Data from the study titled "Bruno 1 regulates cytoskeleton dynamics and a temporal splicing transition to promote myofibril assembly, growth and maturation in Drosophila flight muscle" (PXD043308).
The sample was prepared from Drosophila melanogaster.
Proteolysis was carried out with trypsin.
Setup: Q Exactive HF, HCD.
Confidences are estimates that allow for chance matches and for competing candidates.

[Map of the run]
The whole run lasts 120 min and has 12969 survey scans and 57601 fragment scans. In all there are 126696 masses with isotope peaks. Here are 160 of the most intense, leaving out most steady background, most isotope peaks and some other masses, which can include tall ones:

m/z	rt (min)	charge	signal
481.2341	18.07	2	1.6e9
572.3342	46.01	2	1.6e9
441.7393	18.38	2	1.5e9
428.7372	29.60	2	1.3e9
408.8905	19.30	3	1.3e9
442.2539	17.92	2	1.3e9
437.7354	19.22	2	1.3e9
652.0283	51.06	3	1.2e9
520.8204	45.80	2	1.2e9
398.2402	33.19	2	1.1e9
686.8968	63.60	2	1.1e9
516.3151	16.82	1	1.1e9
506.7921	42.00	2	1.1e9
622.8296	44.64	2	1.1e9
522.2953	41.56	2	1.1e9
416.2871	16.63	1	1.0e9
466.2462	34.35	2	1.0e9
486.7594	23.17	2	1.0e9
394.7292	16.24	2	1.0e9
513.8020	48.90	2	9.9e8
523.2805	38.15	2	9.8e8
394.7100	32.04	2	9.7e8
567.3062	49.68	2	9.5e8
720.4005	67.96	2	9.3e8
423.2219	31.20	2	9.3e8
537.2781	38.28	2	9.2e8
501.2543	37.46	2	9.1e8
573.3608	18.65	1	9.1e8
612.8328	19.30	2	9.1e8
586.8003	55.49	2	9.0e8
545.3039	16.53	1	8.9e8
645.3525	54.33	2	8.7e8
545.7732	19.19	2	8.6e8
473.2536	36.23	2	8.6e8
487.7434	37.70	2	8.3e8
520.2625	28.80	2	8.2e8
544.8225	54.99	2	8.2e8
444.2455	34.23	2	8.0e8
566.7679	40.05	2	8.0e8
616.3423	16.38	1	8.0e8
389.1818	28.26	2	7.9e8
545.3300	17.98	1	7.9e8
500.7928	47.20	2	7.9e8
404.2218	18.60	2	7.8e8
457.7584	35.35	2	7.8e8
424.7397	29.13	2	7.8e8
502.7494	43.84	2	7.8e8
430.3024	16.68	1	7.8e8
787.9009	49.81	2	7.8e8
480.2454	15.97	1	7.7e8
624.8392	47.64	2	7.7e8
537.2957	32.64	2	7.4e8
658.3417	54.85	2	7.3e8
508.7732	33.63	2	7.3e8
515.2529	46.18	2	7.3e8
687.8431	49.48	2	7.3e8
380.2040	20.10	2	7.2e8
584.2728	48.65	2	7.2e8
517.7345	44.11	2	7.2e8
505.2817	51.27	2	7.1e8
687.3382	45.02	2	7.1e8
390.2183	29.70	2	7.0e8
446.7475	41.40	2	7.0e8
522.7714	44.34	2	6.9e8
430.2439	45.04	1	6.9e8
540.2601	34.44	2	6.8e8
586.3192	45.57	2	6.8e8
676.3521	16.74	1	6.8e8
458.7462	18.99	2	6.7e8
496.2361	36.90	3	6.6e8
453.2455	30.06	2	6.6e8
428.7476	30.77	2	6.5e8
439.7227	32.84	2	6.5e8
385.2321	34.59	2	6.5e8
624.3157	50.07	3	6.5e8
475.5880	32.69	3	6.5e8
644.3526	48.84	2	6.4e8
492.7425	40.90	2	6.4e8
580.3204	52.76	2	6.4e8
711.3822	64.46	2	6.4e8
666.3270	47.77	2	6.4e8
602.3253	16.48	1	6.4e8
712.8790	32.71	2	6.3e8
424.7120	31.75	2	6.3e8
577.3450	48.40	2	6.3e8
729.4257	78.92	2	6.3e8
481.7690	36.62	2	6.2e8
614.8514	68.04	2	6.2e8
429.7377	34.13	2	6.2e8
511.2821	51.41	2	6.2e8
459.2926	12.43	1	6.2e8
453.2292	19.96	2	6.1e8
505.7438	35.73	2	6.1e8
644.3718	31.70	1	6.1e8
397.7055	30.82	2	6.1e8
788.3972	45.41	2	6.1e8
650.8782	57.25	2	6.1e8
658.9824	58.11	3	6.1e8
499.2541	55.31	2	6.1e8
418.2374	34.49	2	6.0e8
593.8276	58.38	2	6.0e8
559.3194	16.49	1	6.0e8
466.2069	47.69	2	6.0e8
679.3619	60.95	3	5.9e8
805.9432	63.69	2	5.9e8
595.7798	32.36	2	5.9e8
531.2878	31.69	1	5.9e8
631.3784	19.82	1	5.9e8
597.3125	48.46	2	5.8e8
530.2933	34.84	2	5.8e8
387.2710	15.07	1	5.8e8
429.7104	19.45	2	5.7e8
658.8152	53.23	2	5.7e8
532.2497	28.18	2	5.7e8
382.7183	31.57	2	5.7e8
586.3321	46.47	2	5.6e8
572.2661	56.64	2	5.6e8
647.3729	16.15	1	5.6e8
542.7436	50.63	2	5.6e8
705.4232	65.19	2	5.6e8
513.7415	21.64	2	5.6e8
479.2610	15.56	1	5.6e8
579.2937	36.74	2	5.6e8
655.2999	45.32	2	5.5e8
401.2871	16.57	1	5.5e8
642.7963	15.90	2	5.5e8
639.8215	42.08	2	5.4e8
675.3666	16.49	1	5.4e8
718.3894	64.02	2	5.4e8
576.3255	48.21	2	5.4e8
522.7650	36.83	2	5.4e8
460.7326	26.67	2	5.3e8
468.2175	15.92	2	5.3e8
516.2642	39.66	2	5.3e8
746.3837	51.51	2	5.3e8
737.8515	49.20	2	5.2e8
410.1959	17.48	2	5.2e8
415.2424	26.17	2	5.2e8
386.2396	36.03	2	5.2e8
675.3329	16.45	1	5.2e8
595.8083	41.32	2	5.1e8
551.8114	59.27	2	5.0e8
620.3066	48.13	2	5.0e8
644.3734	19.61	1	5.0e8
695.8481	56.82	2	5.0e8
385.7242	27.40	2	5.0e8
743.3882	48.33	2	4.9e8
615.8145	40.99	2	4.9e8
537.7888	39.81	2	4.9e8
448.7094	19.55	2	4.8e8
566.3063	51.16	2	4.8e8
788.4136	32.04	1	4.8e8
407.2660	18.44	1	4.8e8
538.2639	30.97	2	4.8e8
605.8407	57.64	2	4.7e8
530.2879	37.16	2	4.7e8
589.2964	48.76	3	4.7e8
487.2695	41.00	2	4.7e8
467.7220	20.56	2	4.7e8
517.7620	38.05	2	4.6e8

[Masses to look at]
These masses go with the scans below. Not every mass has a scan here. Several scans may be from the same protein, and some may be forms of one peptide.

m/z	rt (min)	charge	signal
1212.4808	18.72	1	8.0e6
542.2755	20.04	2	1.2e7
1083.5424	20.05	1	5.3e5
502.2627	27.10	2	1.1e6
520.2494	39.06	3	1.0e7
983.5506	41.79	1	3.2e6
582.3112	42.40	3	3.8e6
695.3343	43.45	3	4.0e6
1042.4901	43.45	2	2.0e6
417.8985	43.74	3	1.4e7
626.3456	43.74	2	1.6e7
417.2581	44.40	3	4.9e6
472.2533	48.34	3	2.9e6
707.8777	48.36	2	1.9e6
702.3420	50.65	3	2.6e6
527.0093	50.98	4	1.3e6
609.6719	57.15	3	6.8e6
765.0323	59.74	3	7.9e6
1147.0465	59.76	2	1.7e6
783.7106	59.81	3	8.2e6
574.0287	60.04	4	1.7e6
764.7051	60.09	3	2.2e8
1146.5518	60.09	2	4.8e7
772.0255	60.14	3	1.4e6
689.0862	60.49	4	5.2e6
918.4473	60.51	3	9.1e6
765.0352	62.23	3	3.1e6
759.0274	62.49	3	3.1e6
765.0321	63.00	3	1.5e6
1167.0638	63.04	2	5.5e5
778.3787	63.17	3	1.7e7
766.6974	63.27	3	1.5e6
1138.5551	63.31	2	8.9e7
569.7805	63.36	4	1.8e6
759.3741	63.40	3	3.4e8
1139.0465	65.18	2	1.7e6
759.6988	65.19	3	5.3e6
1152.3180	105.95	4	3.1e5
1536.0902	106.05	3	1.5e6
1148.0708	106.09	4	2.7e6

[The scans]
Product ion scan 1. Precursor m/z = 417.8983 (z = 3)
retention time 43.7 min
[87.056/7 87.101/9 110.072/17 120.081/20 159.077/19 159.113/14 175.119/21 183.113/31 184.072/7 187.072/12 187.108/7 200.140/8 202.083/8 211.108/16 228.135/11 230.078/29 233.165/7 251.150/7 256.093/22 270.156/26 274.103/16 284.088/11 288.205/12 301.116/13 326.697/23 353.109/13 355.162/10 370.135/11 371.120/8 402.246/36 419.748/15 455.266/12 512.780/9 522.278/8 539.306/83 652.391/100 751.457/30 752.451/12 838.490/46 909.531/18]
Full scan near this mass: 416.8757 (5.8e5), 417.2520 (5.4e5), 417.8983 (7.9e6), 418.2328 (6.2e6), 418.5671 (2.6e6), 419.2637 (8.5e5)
Best hit: LNDASVLHNLR (0.99)
From: a variant or close relative of Myosin heavy chain, muscle (Mhc, P05661)
Marked peaks:
87.056 immonium N
110.072 immonium H
159.077 AS internal
159.113 SV-28 internal
175.119 y1
187.072 DA internal
187.108 SV internal
200.140 a2
202.083 ND-28 internal
211.108 b2-17
228.135 b2
230.078 ND internal
251.150 LH internal
256.093 DAS-18 internal
270.156 y4(2+)
274.103 DAS internal
288.205 y2
301.116 NDA internal
326.697 y5(2+)
402.246 y3
419.748 y7(2+)
455.266 y8(2+)
512.780 y9(2+)
522.278 y4-17
539.306 y4
652.391 y5
751.457 y6
838.490 y7
909.531 y8

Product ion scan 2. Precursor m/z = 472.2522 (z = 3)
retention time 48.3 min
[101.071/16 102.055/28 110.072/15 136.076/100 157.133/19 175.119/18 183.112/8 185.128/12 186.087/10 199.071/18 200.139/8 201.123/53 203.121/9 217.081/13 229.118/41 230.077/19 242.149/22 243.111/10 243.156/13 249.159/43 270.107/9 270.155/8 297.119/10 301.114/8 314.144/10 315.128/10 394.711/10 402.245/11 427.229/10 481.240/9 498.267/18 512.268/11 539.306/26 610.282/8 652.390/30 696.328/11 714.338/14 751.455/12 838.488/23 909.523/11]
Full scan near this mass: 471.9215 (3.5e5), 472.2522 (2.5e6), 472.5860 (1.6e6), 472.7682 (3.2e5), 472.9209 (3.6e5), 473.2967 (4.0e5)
Against scan 1, the neutral mass is about 163.06 Da heavier. Recurring here: that scan's y1, y3, y4, y4(2+), y5, y6, y7 and y8.
Best hit: YLNDASVLHNLR (0.99)
From: a variant or close relative of Myosin heavy chain, muscle (Mhc, P05661)
Marked peaks:
110.072 immonium H
136.076 immonium Y
175.119 y1
230.077 ND internal
249.159 a2
270.155 y4(2+)
301.114 NDA internal
402.245 y3
539.306 y4
652.390 y5
751.455 y6
838.488 y7
909.523 y8

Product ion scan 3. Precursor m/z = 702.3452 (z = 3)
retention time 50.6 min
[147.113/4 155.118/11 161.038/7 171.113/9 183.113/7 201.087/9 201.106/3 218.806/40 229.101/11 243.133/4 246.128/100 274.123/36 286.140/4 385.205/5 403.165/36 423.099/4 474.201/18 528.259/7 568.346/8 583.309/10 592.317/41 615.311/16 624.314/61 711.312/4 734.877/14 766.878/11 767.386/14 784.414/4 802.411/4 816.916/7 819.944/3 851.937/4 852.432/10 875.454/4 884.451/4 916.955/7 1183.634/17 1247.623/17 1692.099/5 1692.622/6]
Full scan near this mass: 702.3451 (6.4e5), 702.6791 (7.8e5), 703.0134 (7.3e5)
Best hit: C[Carbamidomethyl]LEAVGLDPD[Methyl]M[Oxidation]YRIGHTK (0.20) / C[Carbamidomethyl]LEAVGLDPDM[Oxidation]YR[Methyl]IGHTK (0.20)
From: a variant or close relative of Myosin heavy chain, muscle (Mhc, P05661), if the peptide is right
Marked peaks under the best match:
147.113 y1
171.113 AV internal
201.087 EA internal
243.133 LE internal
246.128 a2
274.123 b2
286.140 GLD internal
403.165 b3
474.201 b4
592.317 y10-64(2+)
615.311 y10-18(2+)
624.314 y10(2+)
734.877 y13-64(2+)
766.878 y13(2+)
767.386 y13(2+) iso1
851.937 y15(2+)
1247.623 y10

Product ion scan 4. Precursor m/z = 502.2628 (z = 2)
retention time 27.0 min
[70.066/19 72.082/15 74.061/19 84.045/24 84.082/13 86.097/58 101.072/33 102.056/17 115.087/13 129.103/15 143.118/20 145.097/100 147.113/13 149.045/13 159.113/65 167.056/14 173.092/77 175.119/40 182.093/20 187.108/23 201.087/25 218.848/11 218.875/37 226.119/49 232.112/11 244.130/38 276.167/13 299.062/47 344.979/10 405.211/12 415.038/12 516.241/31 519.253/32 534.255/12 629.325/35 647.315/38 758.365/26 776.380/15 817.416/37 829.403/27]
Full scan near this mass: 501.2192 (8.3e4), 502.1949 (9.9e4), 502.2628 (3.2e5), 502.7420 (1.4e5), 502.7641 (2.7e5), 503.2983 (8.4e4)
Best hit: SVGLQGGETR (0.99)
From: a variant or close relative of Myosin heavy chain, muscle (Mhc, P05661)
Marked peaks:
72.082 immonium V
74.061 immonium T
84.045 immonium E-18
86.097 immonium L/I
101.072 immonium Q
102.056 immonium E
159.113 a2
175.119 y1
187.108 b2
226.119 b3-18
244.130 b3
276.167 y2
405.211 y3
519.253 y5
647.315 y6
817.416 y8
829.403 b9

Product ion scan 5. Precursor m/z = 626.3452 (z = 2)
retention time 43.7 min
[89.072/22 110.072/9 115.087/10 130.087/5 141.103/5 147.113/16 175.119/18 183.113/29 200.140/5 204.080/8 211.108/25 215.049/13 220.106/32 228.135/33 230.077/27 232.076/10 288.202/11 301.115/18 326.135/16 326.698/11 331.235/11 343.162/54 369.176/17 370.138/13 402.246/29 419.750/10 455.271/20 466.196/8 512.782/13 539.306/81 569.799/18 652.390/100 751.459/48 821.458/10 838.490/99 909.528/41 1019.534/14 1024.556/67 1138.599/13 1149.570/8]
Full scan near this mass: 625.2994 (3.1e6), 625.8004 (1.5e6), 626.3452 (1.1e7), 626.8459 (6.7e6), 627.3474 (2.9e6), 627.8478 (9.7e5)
The same neutral mass as scan 1, at another charge and at about the same time. Recurring here: scan 1's y5, y5(2+), y6, y7, y7(2+), y8, y8(2+) and y9(2+).
Best hit: LNDASVLHNLR (0.99)
From: a variant or close relative of Myosin heavy chain, muscle (Mhc, P05661)
Marked peaks:
110.072 immonium H
175.119 y1
200.140 a2
211.108 b2-17
228.135 b2
230.077 ND internal
288.202 y2
301.115 NDA internal
326.135 b3-17
326.698 y5(2+)
343.162 b3
402.246 y3
419.750 y7(2+)
455.271 y8(2+)
512.782 y9(2+)
539.306 y4
569.799 y10(2+)
652.390 y5
751.459 y6
821.458 y7-17
838.490 y7
909.528 y8
1024.556 y9
1138.599 y10

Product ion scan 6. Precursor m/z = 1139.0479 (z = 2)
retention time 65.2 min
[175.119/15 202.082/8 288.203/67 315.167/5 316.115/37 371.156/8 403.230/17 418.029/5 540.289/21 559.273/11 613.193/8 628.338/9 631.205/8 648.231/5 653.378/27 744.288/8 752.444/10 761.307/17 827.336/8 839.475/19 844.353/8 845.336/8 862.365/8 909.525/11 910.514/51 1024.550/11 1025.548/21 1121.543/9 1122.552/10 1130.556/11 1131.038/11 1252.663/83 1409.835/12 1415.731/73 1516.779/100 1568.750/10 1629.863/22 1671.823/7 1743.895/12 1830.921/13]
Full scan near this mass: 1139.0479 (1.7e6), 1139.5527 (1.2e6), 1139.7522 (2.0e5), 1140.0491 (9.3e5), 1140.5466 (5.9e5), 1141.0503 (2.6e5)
Best hit: AEDMSNLTYLNDASVLHN[Deamidated]LR (0.99)
From: a variant or close relative of Myosin heavy chain, muscle (Mhc, P05661)
Marked peaks:
175.119 y1
202.082 SN internal
288.203 y2
315.167 SNL internal
316.115 b3
403.230 y3
540.289 y4
631.205 b6-17
648.231 b6
653.378 y5
744.288 b7-17
752.444 y6
761.307 b7
839.475 y7
844.353 b8-18
845.336 b8-17
862.365 b8
910.514 y8
1025.548 y9
1122.552 y10-17
1252.663 y11
1415.731 y12
1516.779 y13
1629.863 y14
1743.895 y15
1830.921 y16

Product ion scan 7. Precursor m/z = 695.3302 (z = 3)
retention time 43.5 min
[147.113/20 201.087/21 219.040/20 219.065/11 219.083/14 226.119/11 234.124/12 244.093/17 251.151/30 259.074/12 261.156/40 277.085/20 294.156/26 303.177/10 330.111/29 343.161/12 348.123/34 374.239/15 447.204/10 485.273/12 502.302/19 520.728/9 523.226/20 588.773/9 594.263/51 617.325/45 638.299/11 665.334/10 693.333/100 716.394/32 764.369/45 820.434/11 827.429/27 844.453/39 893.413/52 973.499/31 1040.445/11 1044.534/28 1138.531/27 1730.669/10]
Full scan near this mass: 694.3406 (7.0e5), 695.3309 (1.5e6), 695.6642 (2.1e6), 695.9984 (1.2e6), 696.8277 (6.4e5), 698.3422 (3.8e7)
Best hit: KHNDAVDEMAEQVDQLNK (0.99)
From: a variant or close relative of Myosin heavy chain, muscle (Mhc, P05661)
Marked peaks:
147.113 y1
261.156 y2
343.161 QVD internal
374.239 y3
485.273 y4-17
502.302 y4
520.728 b9(2+)
617.325 y5
665.334 b6
716.394 y6
827.429 y7-17
844.453 y7
973.499 y8
1040.445 b9
1044.534 y9

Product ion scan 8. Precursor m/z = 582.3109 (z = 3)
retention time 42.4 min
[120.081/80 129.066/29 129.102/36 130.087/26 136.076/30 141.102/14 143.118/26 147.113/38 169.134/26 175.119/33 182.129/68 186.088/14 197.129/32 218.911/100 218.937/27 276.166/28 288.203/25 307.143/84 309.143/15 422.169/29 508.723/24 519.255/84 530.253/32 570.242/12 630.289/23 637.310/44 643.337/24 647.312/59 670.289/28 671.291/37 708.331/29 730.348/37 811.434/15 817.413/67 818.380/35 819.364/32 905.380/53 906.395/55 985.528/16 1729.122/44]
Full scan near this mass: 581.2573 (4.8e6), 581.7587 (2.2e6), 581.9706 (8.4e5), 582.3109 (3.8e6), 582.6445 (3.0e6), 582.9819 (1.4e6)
Relative to scan 4, this peptide measures about 741.40 Da heavier. The peaks in common include that scan's y1, y2, y5, y6 and y8. Moved by the same mass: that scan's b3 to 985.528 (b10 here).
Best hit: ATK[Carbamidomethyl]GDIVSVGLQGGETR (0.70) / [Carbamidomethyl]-ATKGDIVSVGLQGGETR (0.15)
From: a variant or close relative of Myosin heavy chain, muscle (Mhc, P05661)
Marked peaks under the best match:
175.119 y1
276.166 y2
519.255 y5
530.253 b5
630.289 y6-17
643.337 b6
647.312 y6
811.434 b8-18
817.413 y8
985.528 b10

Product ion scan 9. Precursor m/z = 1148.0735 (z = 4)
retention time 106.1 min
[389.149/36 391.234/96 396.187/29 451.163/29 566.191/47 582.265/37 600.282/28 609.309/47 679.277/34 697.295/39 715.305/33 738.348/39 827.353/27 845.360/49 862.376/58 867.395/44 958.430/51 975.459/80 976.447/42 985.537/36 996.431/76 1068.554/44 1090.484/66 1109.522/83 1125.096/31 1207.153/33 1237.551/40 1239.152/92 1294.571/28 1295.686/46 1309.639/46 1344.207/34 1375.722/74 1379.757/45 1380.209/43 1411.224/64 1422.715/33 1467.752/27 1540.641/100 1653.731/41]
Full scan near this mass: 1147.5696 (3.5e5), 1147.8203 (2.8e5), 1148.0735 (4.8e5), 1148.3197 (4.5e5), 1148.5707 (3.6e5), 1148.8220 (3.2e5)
Best hit: EGIEWTFIDFGMDLQLC[Carbamidomethyl]IDLIEKPMGILSILEEESMFPK picked at isotope +2 (0.55)
From: a variant or close relative of Myosin heavy chain, muscle (Mhc, P05661), if the peptide is right
Marked peaks:
389.149 C[Carbamidomethyl]ID internal
391.234 y3
451.163 DFGM internal
609.309 y5
738.348 y6
867.395 y7
996.431 y8
1109.522 y9
1309.639 y11
1422.715 y12
1467.752 y37(3+)

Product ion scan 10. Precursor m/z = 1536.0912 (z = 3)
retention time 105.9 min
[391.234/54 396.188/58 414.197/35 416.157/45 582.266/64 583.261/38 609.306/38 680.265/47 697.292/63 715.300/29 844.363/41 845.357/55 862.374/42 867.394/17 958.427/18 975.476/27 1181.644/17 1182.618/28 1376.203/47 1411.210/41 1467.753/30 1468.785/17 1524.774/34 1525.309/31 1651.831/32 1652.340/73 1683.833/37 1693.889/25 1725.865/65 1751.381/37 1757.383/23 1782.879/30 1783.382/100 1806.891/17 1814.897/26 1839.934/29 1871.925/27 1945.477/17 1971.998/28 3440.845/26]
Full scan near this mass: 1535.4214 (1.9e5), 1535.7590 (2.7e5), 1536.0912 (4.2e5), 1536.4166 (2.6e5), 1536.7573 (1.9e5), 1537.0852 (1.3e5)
Best hit: EGIEWTFIDFGMDLQ[Deamidated]LC[Carbamidomethyl]IDLIEKPM[Oxidation]GILSILEEESMFPK picked at isotope +2 (0.55)
From: a variant or close relative of Myosin heavy chain, muscle (Mhc, P05661), if the peptide is right
Marked peaks:
391.234 y3
609.306 y5
867.394 y7
1411.210 y24(2+)
1651.831 y29-64(2+)
1652.340 y29-64(2+) iso1
1683.833 y29(2+)
1757.383 y30(2+)
1782.879 y31-64(2+)
1783.382 y31-64(2+) iso1
1814.897 y31(2+)

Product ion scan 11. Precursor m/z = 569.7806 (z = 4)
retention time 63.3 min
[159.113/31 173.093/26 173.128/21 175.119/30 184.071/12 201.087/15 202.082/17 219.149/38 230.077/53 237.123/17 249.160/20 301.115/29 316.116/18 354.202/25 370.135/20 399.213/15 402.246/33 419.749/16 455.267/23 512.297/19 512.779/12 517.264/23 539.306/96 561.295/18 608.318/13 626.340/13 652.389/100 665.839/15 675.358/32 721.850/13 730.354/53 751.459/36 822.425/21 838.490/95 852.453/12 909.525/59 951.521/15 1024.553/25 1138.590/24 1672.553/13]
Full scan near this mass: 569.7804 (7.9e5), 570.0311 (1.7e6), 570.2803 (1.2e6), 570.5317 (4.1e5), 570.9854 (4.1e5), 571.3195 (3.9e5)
Compared with scan 6, this peptide measures about 0.99 Da lighter. Recurring here: that scan's b3 and y1. Moved by the same mass: that scan's y3 to 402.246, y4 to 539.306, y5 to 652.389, y6 to 751.459, y7 to 838.490.
Best hit: AEDMSNLTYLNDASVLHNLR (0.99)
From: a variant or close relative of Myosin heavy chain, muscle (Mhc, P05661)
Marked peaks:
173.093 a2
175.119 y1
184.071 SN-18 internal
201.087 b2
202.082 SN internal
230.077 ND internal
301.115 NDA internal
316.116 b3
402.246 y3
419.749 y7(2+)
455.267 y8(2+)
512.779 y9(2+)
539.306 y4
561.295 y10-17(2+)
626.340 y11(2+)
652.389 y5
751.459 y6
838.490 y7
909.525 y8
1024.553 y9
1138.590 y10

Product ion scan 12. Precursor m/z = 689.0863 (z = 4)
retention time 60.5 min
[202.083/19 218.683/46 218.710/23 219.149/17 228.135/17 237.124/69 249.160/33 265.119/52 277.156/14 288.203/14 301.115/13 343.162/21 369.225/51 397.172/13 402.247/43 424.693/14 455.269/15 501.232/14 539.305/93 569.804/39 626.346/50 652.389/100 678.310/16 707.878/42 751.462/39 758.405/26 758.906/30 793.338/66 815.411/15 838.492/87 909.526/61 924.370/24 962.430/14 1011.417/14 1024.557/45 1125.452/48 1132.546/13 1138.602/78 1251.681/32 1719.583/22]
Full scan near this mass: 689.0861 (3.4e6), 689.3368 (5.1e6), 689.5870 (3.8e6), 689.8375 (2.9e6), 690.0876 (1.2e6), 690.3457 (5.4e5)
Against scan 11, the neutral mass is about 477.22 Da heavier. Shared peaks include scan 11's y5, y6, y7, y8, y8(2+), y9, y10 and y11(2+). Moved by the same mass: scan 11's b2 to 678.310 (b5 here), b3 to 793.338 (b6 here).
Best hit: YEK[Carbamidomethyl]AEDMSNLTYLNDASVLHNLR (0.50) / YE[Carbamidomethyl]KAEDMSNLTYLNDASVLHNLR (0.05) / YEKAE[Carbamidomethyl]DMSNLTYLNDASVLHNLR (0.05) / [Carbamidomethyl]-YEKAEDMSNLTYLNDASVLHNLR (0.05)
From: a variant or close relative of Myosin heavy chain, muscle (Mhc, P05661), if the peptide is right
Marked peaks under the best match:
202.083 SN internal
228.135 NL internal
249.160 YL-28 internal
265.119 a2
277.156 YL internal
288.203 y2
301.115 NDA internal
343.162 LND internal
397.172 b6(2+)
402.247 y3
455.269 y8(2+)
501.232 K[Carbamidomethyl]AED internal
539.305 y4
569.804 y10(2+)
626.346 y11(2+)
652.389 y5
678.310 b5
707.878 y12(2+)
751.462 y6
758.405 y13(2+)
758.906 y13(2+) iso1
793.338 b6
838.492 y7
909.526 y8
924.370 b7
1011.417 b8
1024.557 y9
1125.452 b9
1138.602 y10
1251.681 y11

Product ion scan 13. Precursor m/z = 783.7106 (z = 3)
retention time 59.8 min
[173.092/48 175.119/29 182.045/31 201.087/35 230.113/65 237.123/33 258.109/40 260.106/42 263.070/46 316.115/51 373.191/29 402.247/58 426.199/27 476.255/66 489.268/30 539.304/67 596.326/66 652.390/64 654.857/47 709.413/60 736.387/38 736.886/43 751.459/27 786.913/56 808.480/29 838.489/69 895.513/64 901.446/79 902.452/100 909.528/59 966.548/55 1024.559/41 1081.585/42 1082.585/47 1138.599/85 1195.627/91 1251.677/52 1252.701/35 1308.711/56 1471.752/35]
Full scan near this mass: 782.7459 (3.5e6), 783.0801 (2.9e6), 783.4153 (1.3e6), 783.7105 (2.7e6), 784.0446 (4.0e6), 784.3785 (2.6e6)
Against scan 11, the neutral mass is about 73.02 Da heavier. Shared peaks include scan 11's b2, b3, y1 and y3.
Best hit: AEDM[Oxidation]SNLTYLNDASVLH[Carbamidomethyl]NLR (0.65) / AEDM[Oxidation]SNLTYLND[Carbamidomethyl]ASVLHNLR (0.05)
From: a variant or close relative of Myosin heavy chain, muscle (Mhc, P05661), if the peptide is right
Marked peaks under the best match:
173.092 a2
175.119 y1
201.087 b2
263.070 DM[Oxidation] internal
316.115 b3
402.247 y3
596.326 y4
654.857 y11(2+)
709.413 y5
736.387 y12(2+)
736.886 y12(2+) iso1
786.913 y13(2+)
808.480 y6
895.513 y7
966.548 y8
1081.585 y9
1082.585 y9 iso1
1195.627 y10
1308.711 y11

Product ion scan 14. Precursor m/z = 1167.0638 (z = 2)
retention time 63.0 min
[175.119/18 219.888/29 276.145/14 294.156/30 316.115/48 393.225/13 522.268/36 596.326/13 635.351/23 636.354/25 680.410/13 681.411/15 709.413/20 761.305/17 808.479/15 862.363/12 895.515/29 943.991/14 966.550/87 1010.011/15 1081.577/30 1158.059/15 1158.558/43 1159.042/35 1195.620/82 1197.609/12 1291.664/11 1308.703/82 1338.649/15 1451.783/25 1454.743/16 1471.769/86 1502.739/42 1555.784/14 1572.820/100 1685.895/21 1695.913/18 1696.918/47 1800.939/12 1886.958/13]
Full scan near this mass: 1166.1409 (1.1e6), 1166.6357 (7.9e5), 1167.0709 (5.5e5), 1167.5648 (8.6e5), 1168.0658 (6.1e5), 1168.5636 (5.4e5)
Compared with scan 11, this peptide measures about 57.02 Da heavier. Shared peaks include that scan's b3 and y1. Shifted by that mass: that scan's y4 to 596.326, y5 to 709.413, y6 to 808.479, y7 to 895.515, y8 to 966.550.
Best hit: AEDMSNLTYLNDASVLH[Carbamidomethyl]NLR (0.70)
From: a variant or close relative of Myosin heavy chain, muscle (Mhc, P05661), if the peptide is right
Marked peaks:
175.119 y1
316.115 b3
596.326 y4
709.413 y5
808.479 y6
862.363 b8
895.515 y7
943.991 y16(2+)
966.550 y8
1081.577 y9
1158.059 prec-18(2+)
1158.558 prec-17(2+)
1195.620 y10
1291.664 y11-17
1308.703 y11
1454.743 y12-17
1471.769 y12
1555.784 y13-17
1572.820 y13
1685.895 y14
1886.958 y16

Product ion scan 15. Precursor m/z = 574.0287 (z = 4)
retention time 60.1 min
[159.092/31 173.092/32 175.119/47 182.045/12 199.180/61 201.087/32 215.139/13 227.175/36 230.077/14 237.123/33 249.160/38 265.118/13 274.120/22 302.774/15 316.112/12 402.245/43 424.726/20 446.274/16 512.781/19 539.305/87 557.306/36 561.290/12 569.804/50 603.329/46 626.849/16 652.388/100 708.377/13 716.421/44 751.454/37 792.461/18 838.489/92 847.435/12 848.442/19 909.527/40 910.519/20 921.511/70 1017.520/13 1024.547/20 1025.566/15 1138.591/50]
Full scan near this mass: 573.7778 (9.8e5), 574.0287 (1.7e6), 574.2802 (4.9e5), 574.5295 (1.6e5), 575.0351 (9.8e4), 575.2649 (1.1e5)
Best hit: AEDM[Oxidation]SNLTYLNDASVLHNLR picked at isotope +1 (0.95) / AEDM[Oxidation]SN[Deamidated]LTYLNDASVLHNLR (0.05)
From: a variant or close relative of Myosin heavy chain, muscle (Mhc, P05661)
Marked peaks under the best match:
173.092 a2
175.119 y1
201.087 b2
215.139 LT internal
230.077 ND internal
237.123 TY-28 internal
265.118 TY internal
316.112 b3
402.245 y3
512.781 y9(2+)
539.305 y4
561.290 y10-17(2+)
569.804 y10(2+)
652.388 y5
751.454 y6
838.489 y7
909.527 y8
1024.547 y9
1138.591 y10

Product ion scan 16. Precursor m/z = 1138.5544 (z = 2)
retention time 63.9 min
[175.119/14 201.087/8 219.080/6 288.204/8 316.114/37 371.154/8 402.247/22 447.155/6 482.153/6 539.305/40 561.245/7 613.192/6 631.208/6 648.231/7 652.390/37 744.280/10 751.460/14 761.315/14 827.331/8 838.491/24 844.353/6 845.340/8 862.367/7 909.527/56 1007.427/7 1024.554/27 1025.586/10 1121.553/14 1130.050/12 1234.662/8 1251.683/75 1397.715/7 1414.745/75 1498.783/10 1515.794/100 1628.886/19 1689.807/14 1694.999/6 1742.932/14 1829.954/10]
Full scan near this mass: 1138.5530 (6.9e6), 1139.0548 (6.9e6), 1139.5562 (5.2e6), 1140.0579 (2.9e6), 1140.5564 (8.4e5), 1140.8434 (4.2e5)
The same neutral mass as scan 11, at another charge. Shared peaks include that scan's y1, y3, y4, y5, y6, y7, y8 and y9.
Best hit: AEDMSNLTYLNDASVLHNLR (0.99)
From: a variant or close relative of Myosin heavy chain, muscle (Mhc, P05661)
Marked peaks:
175.119 y1
201.087 b2
219.080 MS internal
288.204 y2
316.114 b3
402.247 y3
447.155 b4
539.305 y4
631.208 b6-17
648.231 b6
652.390 y5
751.460 y6
761.315 b7
838.491 y7
844.353 b8-18
845.340 b8-17
862.367 b8
909.527 y8
1024.554 y9
1130.050 prec-17(2+)
1234.662 y11-17
1251.683 y11
1397.715 y12-17
1414.745 y12
1515.794 y13
1628.886 y14
1742.932 y15
1829.954 y16

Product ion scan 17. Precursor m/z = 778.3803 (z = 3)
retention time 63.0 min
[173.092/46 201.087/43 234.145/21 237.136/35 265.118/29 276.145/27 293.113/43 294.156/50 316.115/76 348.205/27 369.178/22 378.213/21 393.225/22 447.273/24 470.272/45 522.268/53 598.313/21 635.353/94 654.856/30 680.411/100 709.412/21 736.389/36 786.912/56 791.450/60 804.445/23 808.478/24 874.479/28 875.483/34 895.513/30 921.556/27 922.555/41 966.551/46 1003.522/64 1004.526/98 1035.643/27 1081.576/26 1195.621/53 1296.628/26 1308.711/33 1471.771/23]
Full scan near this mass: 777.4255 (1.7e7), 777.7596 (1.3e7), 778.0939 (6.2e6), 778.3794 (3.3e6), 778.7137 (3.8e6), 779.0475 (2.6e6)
Against scan 16, this peptide measures about 57.02 Da heavier. Recurring here: scan 16's b2 and b3. Moved by the same mass: scan 16's y5 to 709.412, y6 to 808.478, y7 to 895.513, y8 to 966.551, y9 to 1081.576.
Best hit: AEDMSNLTYLNDASVLH[Carbamidomethyl]NLR (0.70)
From: a variant or close relative of Myosin heavy chain, muscle (Mhc, P05661), if the peptide is right
Marked peaks:
173.092 a2
201.087 b2
316.115 b3
598.313 y10(2+)
654.856 y11(2+)
709.412 y5
736.389 y12(2+)
786.912 y13(2+)
791.450 y6-17
808.478 y6
895.513 y7
966.551 y8
1081.576 y9
1195.621 y10
1308.711 y11
1471.771 y12

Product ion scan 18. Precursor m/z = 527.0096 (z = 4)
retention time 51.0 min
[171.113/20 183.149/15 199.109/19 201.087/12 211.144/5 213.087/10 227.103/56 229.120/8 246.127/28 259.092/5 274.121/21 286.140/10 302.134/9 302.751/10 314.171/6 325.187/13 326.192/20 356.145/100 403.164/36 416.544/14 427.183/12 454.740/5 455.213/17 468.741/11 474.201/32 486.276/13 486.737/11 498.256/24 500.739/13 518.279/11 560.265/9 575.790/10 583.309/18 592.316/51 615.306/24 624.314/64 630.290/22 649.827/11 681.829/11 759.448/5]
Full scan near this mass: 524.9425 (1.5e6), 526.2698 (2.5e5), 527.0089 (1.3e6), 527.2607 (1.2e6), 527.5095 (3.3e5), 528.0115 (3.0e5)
Best hit: C[Carbamidomethyl]LEAVGLDPDM[Oxidation]YR[Methyl]IGHTK (0.25) / C[Carbamidomethyl]LEAVGLDPD[Methyl]M[Oxidation]YRIGHTK (0.05)
From: a variant or close relative of Myosin heavy chain, muscle (Mhc, P05661), if the peptide is right
Marked peaks under the best match:
246.127 a2
274.121 b2
286.140 GLD internal
314.171 LEA internal
403.164 b3
416.544 y10(3+)
474.201 b4
486.276 y8-64(2+)
518.279 y8(2+)
575.790 y9(2+)
592.316 y10-64(2+)
615.306 y10-18(2+)
624.314 y10(2+)
630.290 b6
649.827 y11-64(2+)
681.829 y11(2+)

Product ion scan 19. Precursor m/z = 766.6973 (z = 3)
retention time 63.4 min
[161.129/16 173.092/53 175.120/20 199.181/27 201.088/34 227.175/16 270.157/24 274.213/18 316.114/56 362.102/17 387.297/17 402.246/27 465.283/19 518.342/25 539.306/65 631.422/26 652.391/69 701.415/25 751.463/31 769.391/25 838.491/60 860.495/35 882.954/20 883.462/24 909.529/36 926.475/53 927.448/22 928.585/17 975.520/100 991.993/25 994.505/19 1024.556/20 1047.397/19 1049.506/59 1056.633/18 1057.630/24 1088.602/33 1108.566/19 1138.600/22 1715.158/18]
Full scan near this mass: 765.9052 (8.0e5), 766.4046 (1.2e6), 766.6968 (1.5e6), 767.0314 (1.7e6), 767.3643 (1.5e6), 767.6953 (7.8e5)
Best hit: unidentified

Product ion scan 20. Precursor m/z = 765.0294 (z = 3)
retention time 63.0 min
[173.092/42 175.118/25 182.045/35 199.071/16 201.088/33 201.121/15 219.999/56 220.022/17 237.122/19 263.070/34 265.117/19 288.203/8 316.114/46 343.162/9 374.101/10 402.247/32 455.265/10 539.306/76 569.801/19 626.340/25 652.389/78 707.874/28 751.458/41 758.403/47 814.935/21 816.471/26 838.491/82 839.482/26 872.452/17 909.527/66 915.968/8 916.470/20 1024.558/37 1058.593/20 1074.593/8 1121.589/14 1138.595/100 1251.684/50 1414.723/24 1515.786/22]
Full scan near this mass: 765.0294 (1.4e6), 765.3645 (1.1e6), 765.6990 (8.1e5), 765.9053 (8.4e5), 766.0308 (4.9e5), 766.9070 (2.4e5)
Relative to scan 6, the neutral mass is about 15.99 Da heavier. Recurring here: scan 6's b3, y1 and y2.
Best hit: AEDM[Oxidation]SN[Deamidated]LTYLNDASVLHNLR (0.98)
From: a variant or close relative of Myosin heavy chain, muscle (Mhc, P05661)
Marked peaks:
173.092 a2
175.118 y1
201.088 b2
237.122 TY-28 internal
263.070 DM[Oxidation] internal
265.117 TY internal
288.203 y2
316.114 b3
343.162 LND internal
402.247 y3
455.265 y8(2+)
539.306 y4
569.801 y10(2+)
626.340 y11(2+)
652.389 y5
707.874 y12(2+)
751.458 y6
758.403 y13(2+)
814.935 y14(2+)
838.491 y7
872.452 y15(2+)
909.527 y8
915.968 y16(2+)
1024.558 y9
1121.589 y10-17
1138.595 y10
1251.684 y11
1414.723 y12
1515.786 y13

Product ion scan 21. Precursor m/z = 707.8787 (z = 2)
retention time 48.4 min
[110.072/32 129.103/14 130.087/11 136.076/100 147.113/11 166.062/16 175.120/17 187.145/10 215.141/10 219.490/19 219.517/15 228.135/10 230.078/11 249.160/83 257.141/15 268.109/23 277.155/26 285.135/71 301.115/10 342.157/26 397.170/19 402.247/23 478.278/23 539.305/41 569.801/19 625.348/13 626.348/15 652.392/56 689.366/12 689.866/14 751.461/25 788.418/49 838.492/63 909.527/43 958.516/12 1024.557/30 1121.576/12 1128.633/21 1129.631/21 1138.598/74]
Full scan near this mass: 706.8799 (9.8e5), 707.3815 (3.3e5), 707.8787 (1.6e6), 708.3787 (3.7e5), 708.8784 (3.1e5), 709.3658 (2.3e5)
Same neutral mass as scan 2, in a different charge state and at about the same time. The peaks in common include scan 2's y1, y3, y4, y5, y6, y7 and y8.
Best hit: YLNDASVLHNLR (0.99)
From: a variant or close relative of Myosin heavy chain, muscle (Mhc, P05661)
Marked peaks:
110.072 immonium H
136.076 immonium Y
175.120 y1
228.135 LN internal
230.078 ND internal
249.160 a2
277.155 b2
301.115 NDA internal
402.247 y3
478.278 LHNL internal
539.305 y4
569.801 y10(2+)
626.348 y11(2+)
652.392 y5
751.461 y6
838.492 y7
909.527 y8
1024.557 y9
1121.576 y10-17
1138.598 y10

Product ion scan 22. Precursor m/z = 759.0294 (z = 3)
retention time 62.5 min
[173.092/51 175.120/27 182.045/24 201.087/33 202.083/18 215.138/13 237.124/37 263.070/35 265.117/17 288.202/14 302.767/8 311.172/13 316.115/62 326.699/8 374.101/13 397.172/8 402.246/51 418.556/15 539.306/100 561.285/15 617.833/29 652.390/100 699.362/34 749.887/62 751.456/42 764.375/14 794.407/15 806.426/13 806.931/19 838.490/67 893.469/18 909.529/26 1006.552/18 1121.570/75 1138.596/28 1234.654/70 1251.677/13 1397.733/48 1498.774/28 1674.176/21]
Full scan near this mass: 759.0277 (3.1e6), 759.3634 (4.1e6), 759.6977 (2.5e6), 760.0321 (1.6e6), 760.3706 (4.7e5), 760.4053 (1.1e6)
Best hit: unknown

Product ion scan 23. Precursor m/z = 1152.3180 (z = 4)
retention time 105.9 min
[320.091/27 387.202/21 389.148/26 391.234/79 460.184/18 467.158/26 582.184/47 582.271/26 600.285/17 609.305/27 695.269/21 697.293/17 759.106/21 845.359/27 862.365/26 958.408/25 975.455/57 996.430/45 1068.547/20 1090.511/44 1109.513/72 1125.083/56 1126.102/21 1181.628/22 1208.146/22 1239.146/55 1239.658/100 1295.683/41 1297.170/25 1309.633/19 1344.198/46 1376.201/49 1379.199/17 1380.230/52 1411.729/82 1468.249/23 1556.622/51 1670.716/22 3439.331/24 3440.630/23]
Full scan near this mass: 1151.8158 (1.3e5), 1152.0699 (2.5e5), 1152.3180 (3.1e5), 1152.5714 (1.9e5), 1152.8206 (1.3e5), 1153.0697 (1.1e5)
Best hit: EGIEWTFIDFGM[Oxidation]DLQLC[Carbamidomethyl]IDLIEKPMGILSILEEESMFPK picked at isotope +3 (0.30) / EGIEWTFIDFGMDLQLC[Carbamidomethyl]IDLIEKPM[Oxidation]GILSILEEESMFPK picked at isotope +3 (0.25)
From: a variant or close relative of Myosin heavy chain, muscle (Mhc, P05661), if the peptide is right
Marked peaks under the best match:
391.234 y3
609.305 y5
996.430 y8
1109.513 y9
1309.633 y11
1670.716 b14

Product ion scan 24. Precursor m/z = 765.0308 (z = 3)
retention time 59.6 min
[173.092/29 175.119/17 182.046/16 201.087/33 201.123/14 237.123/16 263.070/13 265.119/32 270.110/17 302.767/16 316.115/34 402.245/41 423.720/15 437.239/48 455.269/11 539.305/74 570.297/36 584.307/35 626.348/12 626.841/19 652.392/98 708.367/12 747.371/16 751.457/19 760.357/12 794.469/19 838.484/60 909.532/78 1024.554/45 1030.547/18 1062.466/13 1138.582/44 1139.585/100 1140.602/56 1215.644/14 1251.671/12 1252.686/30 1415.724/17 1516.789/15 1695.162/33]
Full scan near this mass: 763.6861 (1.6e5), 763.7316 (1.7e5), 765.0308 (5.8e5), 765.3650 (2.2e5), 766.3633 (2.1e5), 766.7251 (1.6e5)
Same precursor as scan 20, but 3 min earlier. A modification may sit on another residue here, which would move the fragments between the two sites. Recurring here: scan 20's y3, y4, y5, y6, y7, y8, y8(2+) and y9.
Best hit: AEDM[Oxidation]SNLTYLN[Deamidated]DASVLHNLR (0.99)
From: a variant or close relative of Myosin heavy chain, muscle (Mhc, P05661)
Marked peaks:
173.092 a2
175.119 y1
201.087 b2
237.123 TY-28 internal
263.070 DM[Oxidation] internal
265.119 TY internal
316.115 b3
402.245 y3
455.269 y8(2+)
539.305 y4
570.297 y10(2+)
626.841 y11(2+)
652.392 y5
708.367 y12(2+)
751.457 y6
838.484 y7
909.532 y8
1024.554 y9
1139.585 y10
1252.686 y11
1415.724 y12
1516.789 y13

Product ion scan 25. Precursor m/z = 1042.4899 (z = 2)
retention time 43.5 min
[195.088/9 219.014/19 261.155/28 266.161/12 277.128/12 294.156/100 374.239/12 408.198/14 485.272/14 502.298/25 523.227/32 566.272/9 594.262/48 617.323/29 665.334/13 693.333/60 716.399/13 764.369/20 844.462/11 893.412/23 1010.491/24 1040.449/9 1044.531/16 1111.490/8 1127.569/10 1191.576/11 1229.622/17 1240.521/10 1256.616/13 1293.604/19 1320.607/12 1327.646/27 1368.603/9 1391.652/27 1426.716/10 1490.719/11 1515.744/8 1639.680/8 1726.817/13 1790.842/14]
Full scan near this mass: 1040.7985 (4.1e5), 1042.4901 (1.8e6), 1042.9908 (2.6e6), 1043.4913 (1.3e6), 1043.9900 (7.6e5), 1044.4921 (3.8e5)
The same neutral mass as scan 7, in a different charge state and at about the same time. The peaks in common include that scan's b9, y2, y3, y4, y5, y6, y7 and y9.
Best hit: KHNDAVDEMAEQVDQLNK (0.99)
From: a variant or close relative of Myosin heavy chain, muscle (Mhc, P05661)
Marked peaks:
261.155 y2
266.161 b2
374.239 y3
485.272 y4-17
502.298 y4
566.272 b5
617.323 y5
665.334 b6
716.399 y6
844.462 y7
1040.449 b9
1044.531 y9
1111.490 b10
1240.521 b11
1368.603 b12

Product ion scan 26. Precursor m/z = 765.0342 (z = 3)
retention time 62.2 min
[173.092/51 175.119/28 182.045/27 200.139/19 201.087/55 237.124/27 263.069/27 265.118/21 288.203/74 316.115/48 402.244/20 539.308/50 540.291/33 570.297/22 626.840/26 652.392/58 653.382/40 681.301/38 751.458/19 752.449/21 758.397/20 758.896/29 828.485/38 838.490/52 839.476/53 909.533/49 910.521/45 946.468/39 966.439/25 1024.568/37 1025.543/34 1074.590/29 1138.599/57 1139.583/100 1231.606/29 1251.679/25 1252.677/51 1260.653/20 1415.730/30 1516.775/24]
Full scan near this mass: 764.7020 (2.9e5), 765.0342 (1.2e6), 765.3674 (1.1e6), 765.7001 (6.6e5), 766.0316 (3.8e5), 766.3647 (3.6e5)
The same precursor as scan 24, but 3 min later. Shared peaks include scan 24's y8, y9, y10, y10(2+), y11, y11(2+), y12 and y13.
Best hit: AEDM[Oxidation]SNLTYLN[Deamidated]DASVLHNLR (0.80) / AEDM[Oxidation]SNLTYLNDASVLHN[Deamidated]LR (0.10)
From: a variant or close relative of Myosin heavy chain, muscle (Mhc, P05661)
Marked peaks under the best match:
173.092 a2
175.119 y1
201.087 b2
237.124 TY-28 internal
263.069 DM[Oxidation] internal
265.118 TY internal
288.203 y2
316.115 b3
402.244 y3
539.308 y4
570.297 y10(2+)
626.840 y11(2+)
652.392 y5
751.458 y6
758.896 y13(2+)
838.490 y7
909.533 y8
1024.568 y9
1139.583 y10
1252.677 y11
1415.730 y12
1516.775 y13

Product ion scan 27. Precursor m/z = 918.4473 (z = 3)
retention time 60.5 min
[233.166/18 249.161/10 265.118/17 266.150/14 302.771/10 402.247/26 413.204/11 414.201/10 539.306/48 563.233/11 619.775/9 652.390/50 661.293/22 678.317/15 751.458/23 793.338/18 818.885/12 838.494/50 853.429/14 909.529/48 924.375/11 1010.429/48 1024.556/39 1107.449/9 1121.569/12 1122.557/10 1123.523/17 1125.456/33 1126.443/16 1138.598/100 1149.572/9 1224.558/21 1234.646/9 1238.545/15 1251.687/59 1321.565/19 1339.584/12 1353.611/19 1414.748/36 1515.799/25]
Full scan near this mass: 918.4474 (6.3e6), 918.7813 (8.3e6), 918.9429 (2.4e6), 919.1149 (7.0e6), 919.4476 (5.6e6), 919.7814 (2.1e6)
Best hit: YEK[Carbamidomethyl]AEDMSNLTYLNDASVLHNLR (0.50) / [Carbamidomethyl]-YEKAEDMSNLTYLNDASVLHNLR (0.10) / YE[Carbamidomethyl]KAEDMSNLTYLNDASVLHNLR (0.05) / YEKAE[Carbamidomethyl]DMSNLTYLNDASVLHNLR (0.05)
From: a variant or close relative of Myosin heavy chain, muscle (Mhc, P05661), if the peptide is right
Marked peaks under the best match:
265.118 a2
402.247 y3
414.201 LNDA internal
539.306 y4
563.233 b9(2+)
619.775 b10(2+)
652.390 y5
661.293 b5-17
678.317 b5
751.458 y6
793.338 b6
838.494 y7
909.529 y8
924.375 b7
1024.556 y9
1107.449 b9-18
1121.569 y10-17
1125.456 b9
1138.598 y10
1224.558 b21-18(2+)
1234.646 y11-17
1238.545 b10
1251.687 y11
1321.565 b11-18
1339.584 b11
1414.748 y12
1515.799 y13

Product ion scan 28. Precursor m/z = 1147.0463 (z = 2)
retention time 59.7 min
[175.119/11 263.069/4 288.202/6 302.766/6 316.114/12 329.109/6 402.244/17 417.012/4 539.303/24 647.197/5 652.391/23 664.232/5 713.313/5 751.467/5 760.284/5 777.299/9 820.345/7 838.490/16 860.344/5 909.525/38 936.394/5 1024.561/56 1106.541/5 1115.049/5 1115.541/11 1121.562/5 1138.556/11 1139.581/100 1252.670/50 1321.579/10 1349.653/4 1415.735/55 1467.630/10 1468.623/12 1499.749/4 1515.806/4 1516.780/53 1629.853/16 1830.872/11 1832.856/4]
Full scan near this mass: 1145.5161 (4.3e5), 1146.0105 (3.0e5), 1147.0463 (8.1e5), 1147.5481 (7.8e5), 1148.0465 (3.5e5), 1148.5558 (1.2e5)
Same neutral mass as scan 24, in a different charge state and at about the same time. Recurring here: scan 24's y6, y7, y8, y9, y10, y11, y12 and y13.
Best hit: AEDM[Oxidation]SNLTYLN[Deamidated]DASVLHNLR (0.99)
From: a variant or close relative of Myosin heavy chain, muscle (Mhc, P05661)
Marked peaks:
175.119 y1
263.069 DM[Oxidation] internal
288.202 y2
316.114 b3
402.244 y3
539.303 y4
647.197 b6-17
652.391 y5
664.232 b6
713.313 b7-64
751.467 y6
760.284 b7-17
777.299 b7
838.490 y7
860.344 b8-18
909.525 y8
1024.561 y9
1115.049 prec-64(2+)
1115.541 prec-64(2+) iso1
1121.562 y10-18
1139.581 y10
1252.670 y11
1415.735 y12
1499.749 y13-17
1516.780 y13
1629.853 y14

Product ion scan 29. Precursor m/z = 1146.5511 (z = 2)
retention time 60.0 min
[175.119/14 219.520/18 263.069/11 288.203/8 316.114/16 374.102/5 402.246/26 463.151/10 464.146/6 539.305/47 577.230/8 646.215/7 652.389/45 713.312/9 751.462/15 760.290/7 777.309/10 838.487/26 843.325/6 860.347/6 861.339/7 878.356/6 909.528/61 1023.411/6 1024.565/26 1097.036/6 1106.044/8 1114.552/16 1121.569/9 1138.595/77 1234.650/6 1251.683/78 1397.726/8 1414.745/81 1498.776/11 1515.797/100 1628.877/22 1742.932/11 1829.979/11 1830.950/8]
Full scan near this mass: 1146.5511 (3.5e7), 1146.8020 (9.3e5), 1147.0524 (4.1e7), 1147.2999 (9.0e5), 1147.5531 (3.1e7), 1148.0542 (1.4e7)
Compared with scan 20, the neutral mass is about 0.98 Da lighter. Shared peaks include scan 20's y5, y6, y7, y8, y10, y11, y12 and y13.
Best hit: AEDM[Oxidation]SNLTYLNDASVLHNLR (0.99)
From: a variant or close relative of Myosin heavy chain, muscle (Mhc, P05661)
Marked peaks:
175.119 y1
263.069 DM[Oxidation] internal
288.203 y2
316.114 b3
402.246 y3
463.151 b4
464.146 DM[Oxidation]SN internal
539.305 y4
646.215 b6-18
652.389 y5
713.312 b7-64
751.462 y6
760.290 b7-17
777.309 b7
838.487 y7
860.347 b8-18
878.356 b8
909.528 y8
1023.411 b9-18
1114.552 prec-64(2+)
1121.569 y10-17
1138.595 y10
1234.650 y11-17
1251.683 y11
1397.726 y12-17
1414.745 y12
1498.776 y13-17
1515.797 y13
1628.877 y14
1742.932 y15

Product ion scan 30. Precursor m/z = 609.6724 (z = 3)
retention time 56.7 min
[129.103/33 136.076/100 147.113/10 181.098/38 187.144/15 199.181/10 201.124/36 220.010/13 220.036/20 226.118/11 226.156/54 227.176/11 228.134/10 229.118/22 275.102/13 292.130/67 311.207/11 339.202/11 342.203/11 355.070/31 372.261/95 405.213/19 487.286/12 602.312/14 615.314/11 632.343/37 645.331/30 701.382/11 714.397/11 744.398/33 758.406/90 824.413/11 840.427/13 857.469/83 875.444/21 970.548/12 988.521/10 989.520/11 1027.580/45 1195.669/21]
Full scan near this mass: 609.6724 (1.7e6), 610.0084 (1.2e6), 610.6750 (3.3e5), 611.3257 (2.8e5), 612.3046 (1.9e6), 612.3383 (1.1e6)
Best hit: YQILNPAGIVGVDDPKK (0.99)
From: a variant or close relative of Myosin heavy chain, muscle (Mhc, P05661)
Marked peaks:
129.103 y1-18
136.076 immonium Y
147.113 y1
199.181 IL-28 internal
226.118 PAG internal
226.156 PK internal
227.176 IL internal
228.134 LN internal
275.102 b2-17
292.130 b2
339.202 PAGI internal
372.261 y3
405.213 b3
487.286 y4
602.312 y5
615.314 b5-17
632.343 b5
701.382 y6
758.406 y7
840.427 b8-17
857.469 y8
970.548 b9
1027.580 y10
1195.669 y12

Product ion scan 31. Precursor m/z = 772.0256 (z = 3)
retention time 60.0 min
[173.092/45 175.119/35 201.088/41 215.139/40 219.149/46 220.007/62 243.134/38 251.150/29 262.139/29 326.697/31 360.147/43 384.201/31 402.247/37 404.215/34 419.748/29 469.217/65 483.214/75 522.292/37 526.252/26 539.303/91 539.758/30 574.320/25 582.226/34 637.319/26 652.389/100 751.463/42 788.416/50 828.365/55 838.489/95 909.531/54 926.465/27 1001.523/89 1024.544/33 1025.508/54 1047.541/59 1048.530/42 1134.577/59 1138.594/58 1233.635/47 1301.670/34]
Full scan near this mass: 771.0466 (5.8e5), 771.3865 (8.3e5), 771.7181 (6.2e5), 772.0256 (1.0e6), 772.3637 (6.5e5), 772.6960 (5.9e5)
Compared with scan 29, this peptide measures about 21.97 Da heavier. Shared peaks include scan 29's y1, y3, y4, y5, y6, y7, y8 and y10.
Best hit: AEDM[Oxidation]SNLTYLNDASVLHNLR plus a sodium ion in place of a proton (+21.982 Da), site not determined (0.90)
From: a variant or close relative of Myosin heavy chain, muscle (Mhc, P05661)
Marked peaks:
173.092 a2
175.119 y1
201.088 b2
326.697 y5(2+)
402.247 y3
419.748 y7(2+)
539.303 y4
652.389 y5
751.463 y6
838.489 y7
909.531 y8
1024.544 y9
1138.594 y10

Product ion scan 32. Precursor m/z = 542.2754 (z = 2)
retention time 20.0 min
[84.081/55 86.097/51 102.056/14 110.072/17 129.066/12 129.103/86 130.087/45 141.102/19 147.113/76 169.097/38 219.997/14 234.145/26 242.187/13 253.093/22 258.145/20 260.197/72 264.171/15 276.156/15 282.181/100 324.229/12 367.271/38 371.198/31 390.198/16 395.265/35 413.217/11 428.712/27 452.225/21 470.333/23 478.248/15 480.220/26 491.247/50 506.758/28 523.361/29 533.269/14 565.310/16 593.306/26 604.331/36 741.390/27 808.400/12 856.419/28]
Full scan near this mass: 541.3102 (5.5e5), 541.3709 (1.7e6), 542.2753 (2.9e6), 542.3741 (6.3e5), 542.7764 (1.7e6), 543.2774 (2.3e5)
Best hit: AGVDHITNEK (0.99)
From: a variant or close relative of Myosin heavy chain, muscle (Mhc, P05661)
Marked peaks:
84.081 immonium K-17
86.097 immonium L/I
102.056 immonium E
110.072 immonium H
129.066 b2
129.103 y1-18
130.087 y1-17
147.113 y1
253.093 DH internal
258.145 y2-18
276.156 y2
371.198 y6(2+)
390.198 y3
428.712 y7(2+)
452.225 a5
478.248 y8(2+)
480.220 b5
491.247 y4
506.758 y9(2+)
533.269 prec-18(2+)
565.310 a6
593.306 b6
604.331 y5
741.390 y6
808.400 b8
856.419 y7

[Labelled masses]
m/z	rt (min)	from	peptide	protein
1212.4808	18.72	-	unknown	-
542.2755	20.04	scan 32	AGVDHITNEK	a variant or close relative of Mhc
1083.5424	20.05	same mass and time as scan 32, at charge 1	AGVDHITNEK	a variant or close relative of Mhc
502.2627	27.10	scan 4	SVGLQGGETR	a variant or close relative of Mhc
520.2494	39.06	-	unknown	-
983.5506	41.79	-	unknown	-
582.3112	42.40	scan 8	ATK[Carbamidomethyl]GDIVSVGLQGGETR (site uncertain)	a variant or close relative of Mhc
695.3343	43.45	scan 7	KHNDAVDEMAEQVDQLNK	a variant or close relative of Mhc
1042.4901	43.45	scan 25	KHNDAVDEMAEQVDQLNK	a variant or close relative of Mhc
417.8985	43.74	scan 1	LNDASVLHNLR	a variant or close relative of Mhc
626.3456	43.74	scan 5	LNDASVLHNLR	a variant or close relative of Mhc
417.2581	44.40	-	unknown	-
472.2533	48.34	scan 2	YLNDASVLHNLR	a variant or close relative of Mhc
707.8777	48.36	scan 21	YLNDASVLHNLR	a variant or close relative of Mhc
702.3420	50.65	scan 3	C[Carbamidomethyl]LEAVGLDPD[Methyl]M[Oxidation]YRIGHTK (only a guess)	a variant or close relative of Mhc, if the peptide is right
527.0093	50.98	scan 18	C[Carbamidomethyl]LEAVGLDPDM[Oxidation]YR[Methyl]IGHTK (only a guess)	a variant or close relative of Mhc, if the peptide is right
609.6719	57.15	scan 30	YQILNPAGIVGVDDPKK	a variant or close relative of Mhc
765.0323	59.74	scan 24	AEDM[Oxidation]SNLTYLN[Deamidated]DASVLHNLR	a variant or close relative of Mhc
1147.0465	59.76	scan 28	AEDM[Oxidation]SNLTYLN[Deamidated]DASVLHNLR	a variant or close relative of Mhc
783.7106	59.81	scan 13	AEDM[Oxidation]SNLTYLNDASVLH[Carbamidomethyl]NLR (uncertain)	a variant or close relative of Mhc, if the peptide is right
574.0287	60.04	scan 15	AEDM[Oxidation]SNLTYLNDASVLHNLR picked at isotope +1	a variant or close relative of Mhc
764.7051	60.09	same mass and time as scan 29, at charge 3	AEDM[Oxidation]SNLTYLNDASVLHNLR	a variant or close relative of Mhc
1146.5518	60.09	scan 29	AEDM[Oxidation]SNLTYLNDASVLHNLR	a variant or close relative of Mhc
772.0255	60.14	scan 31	AEDM[Oxidation]SNLTYLNDASVLHNLR with a sodium ion in place of a proton (+21.982 Da) (unlocalised)	a variant or close relative of Mhc
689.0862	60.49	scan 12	YEK[Carbamidomethyl]AEDMSNLTYLNDASVLHNLR (uncertain)	a variant or close relative of Mhc, if the peptide is right
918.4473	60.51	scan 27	YEK[Carbamidomethyl]AEDMSNLTYLNDASVLHNLR (only a guess)	a variant or close relative of Mhc, if the peptide is right
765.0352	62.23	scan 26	AEDM[Oxidation]SNLTYLN[Deamidated]DASVLHNLR (site uncertain)	a variant or close relative of Mhc
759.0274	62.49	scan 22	unknown	-
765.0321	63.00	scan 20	AEDM[Oxidation]SN[Deamidated]LTYLNDASVLHNLR	a variant or close relative of Mhc
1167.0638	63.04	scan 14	AEDMSNLTYLNDASVLH[Carbamidomethyl]NLR (uncertain)	a variant or close relative of Mhc, if the peptide is right
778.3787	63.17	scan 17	AEDMSNLTYLNDASVLH[Carbamidomethyl]NLR (uncertain)	a variant or close relative of Mhc, if the peptide is right
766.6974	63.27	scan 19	unknown	-
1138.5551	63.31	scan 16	AEDMSNLTYLNDASVLHNLR	a variant or close relative of Mhc
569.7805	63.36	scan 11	AEDMSNLTYLNDASVLHNLR	a variant or close relative of Mhc
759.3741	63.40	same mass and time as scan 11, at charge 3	AEDMSNLTYLNDASVLHNLR	a variant or close relative of Mhc
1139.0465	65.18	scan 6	AEDMSNLTYLNDASVLHN[Deamidated]LR	a variant or close relative of Mhc
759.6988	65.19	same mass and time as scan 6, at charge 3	AEDMSNLTYLNDASVLHN[Deamidated]LR	a variant or close relative of Mhc
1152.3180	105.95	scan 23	EGIEWTFIDFGM[Oxidation]DLQLC[Carbamidomethyl]IDLIEKPMGILSILEEESMFPK picked at isotope +3 (only a guess)	a variant or close relative of Mhc, if the peptide is right
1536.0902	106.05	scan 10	EGIEWTFIDFGMDLQ[Deamidated]LC[Carbamidomethyl]IDLIEKPM[Oxidation]GILSILEEESMFPK picked at isotope +2 (uncertain)	a variant or close relative of Mhc, if the peptide is right
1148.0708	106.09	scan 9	EGIEWTFIDFGMDLQLC[Carbamidomethyl]IDLIEKPMGILSILEEESMFPK picked at isotope +2 (uncertain)	a variant or close relative of Mhc, if the peptide is right

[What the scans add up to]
- Scans 1, 2, 4, 5, 6, 7, 8, 11, 15, 16, 20, 21, 24, 25, 26, 28, 29, 30, 31 and 32: 8 peptides of Myosin heavy chain, muscle (Mhc, P05661) or of its close relatives. Scans 3, 9, 10, 12, 13, 14, 17, 18, 23 and 27 may belong here too.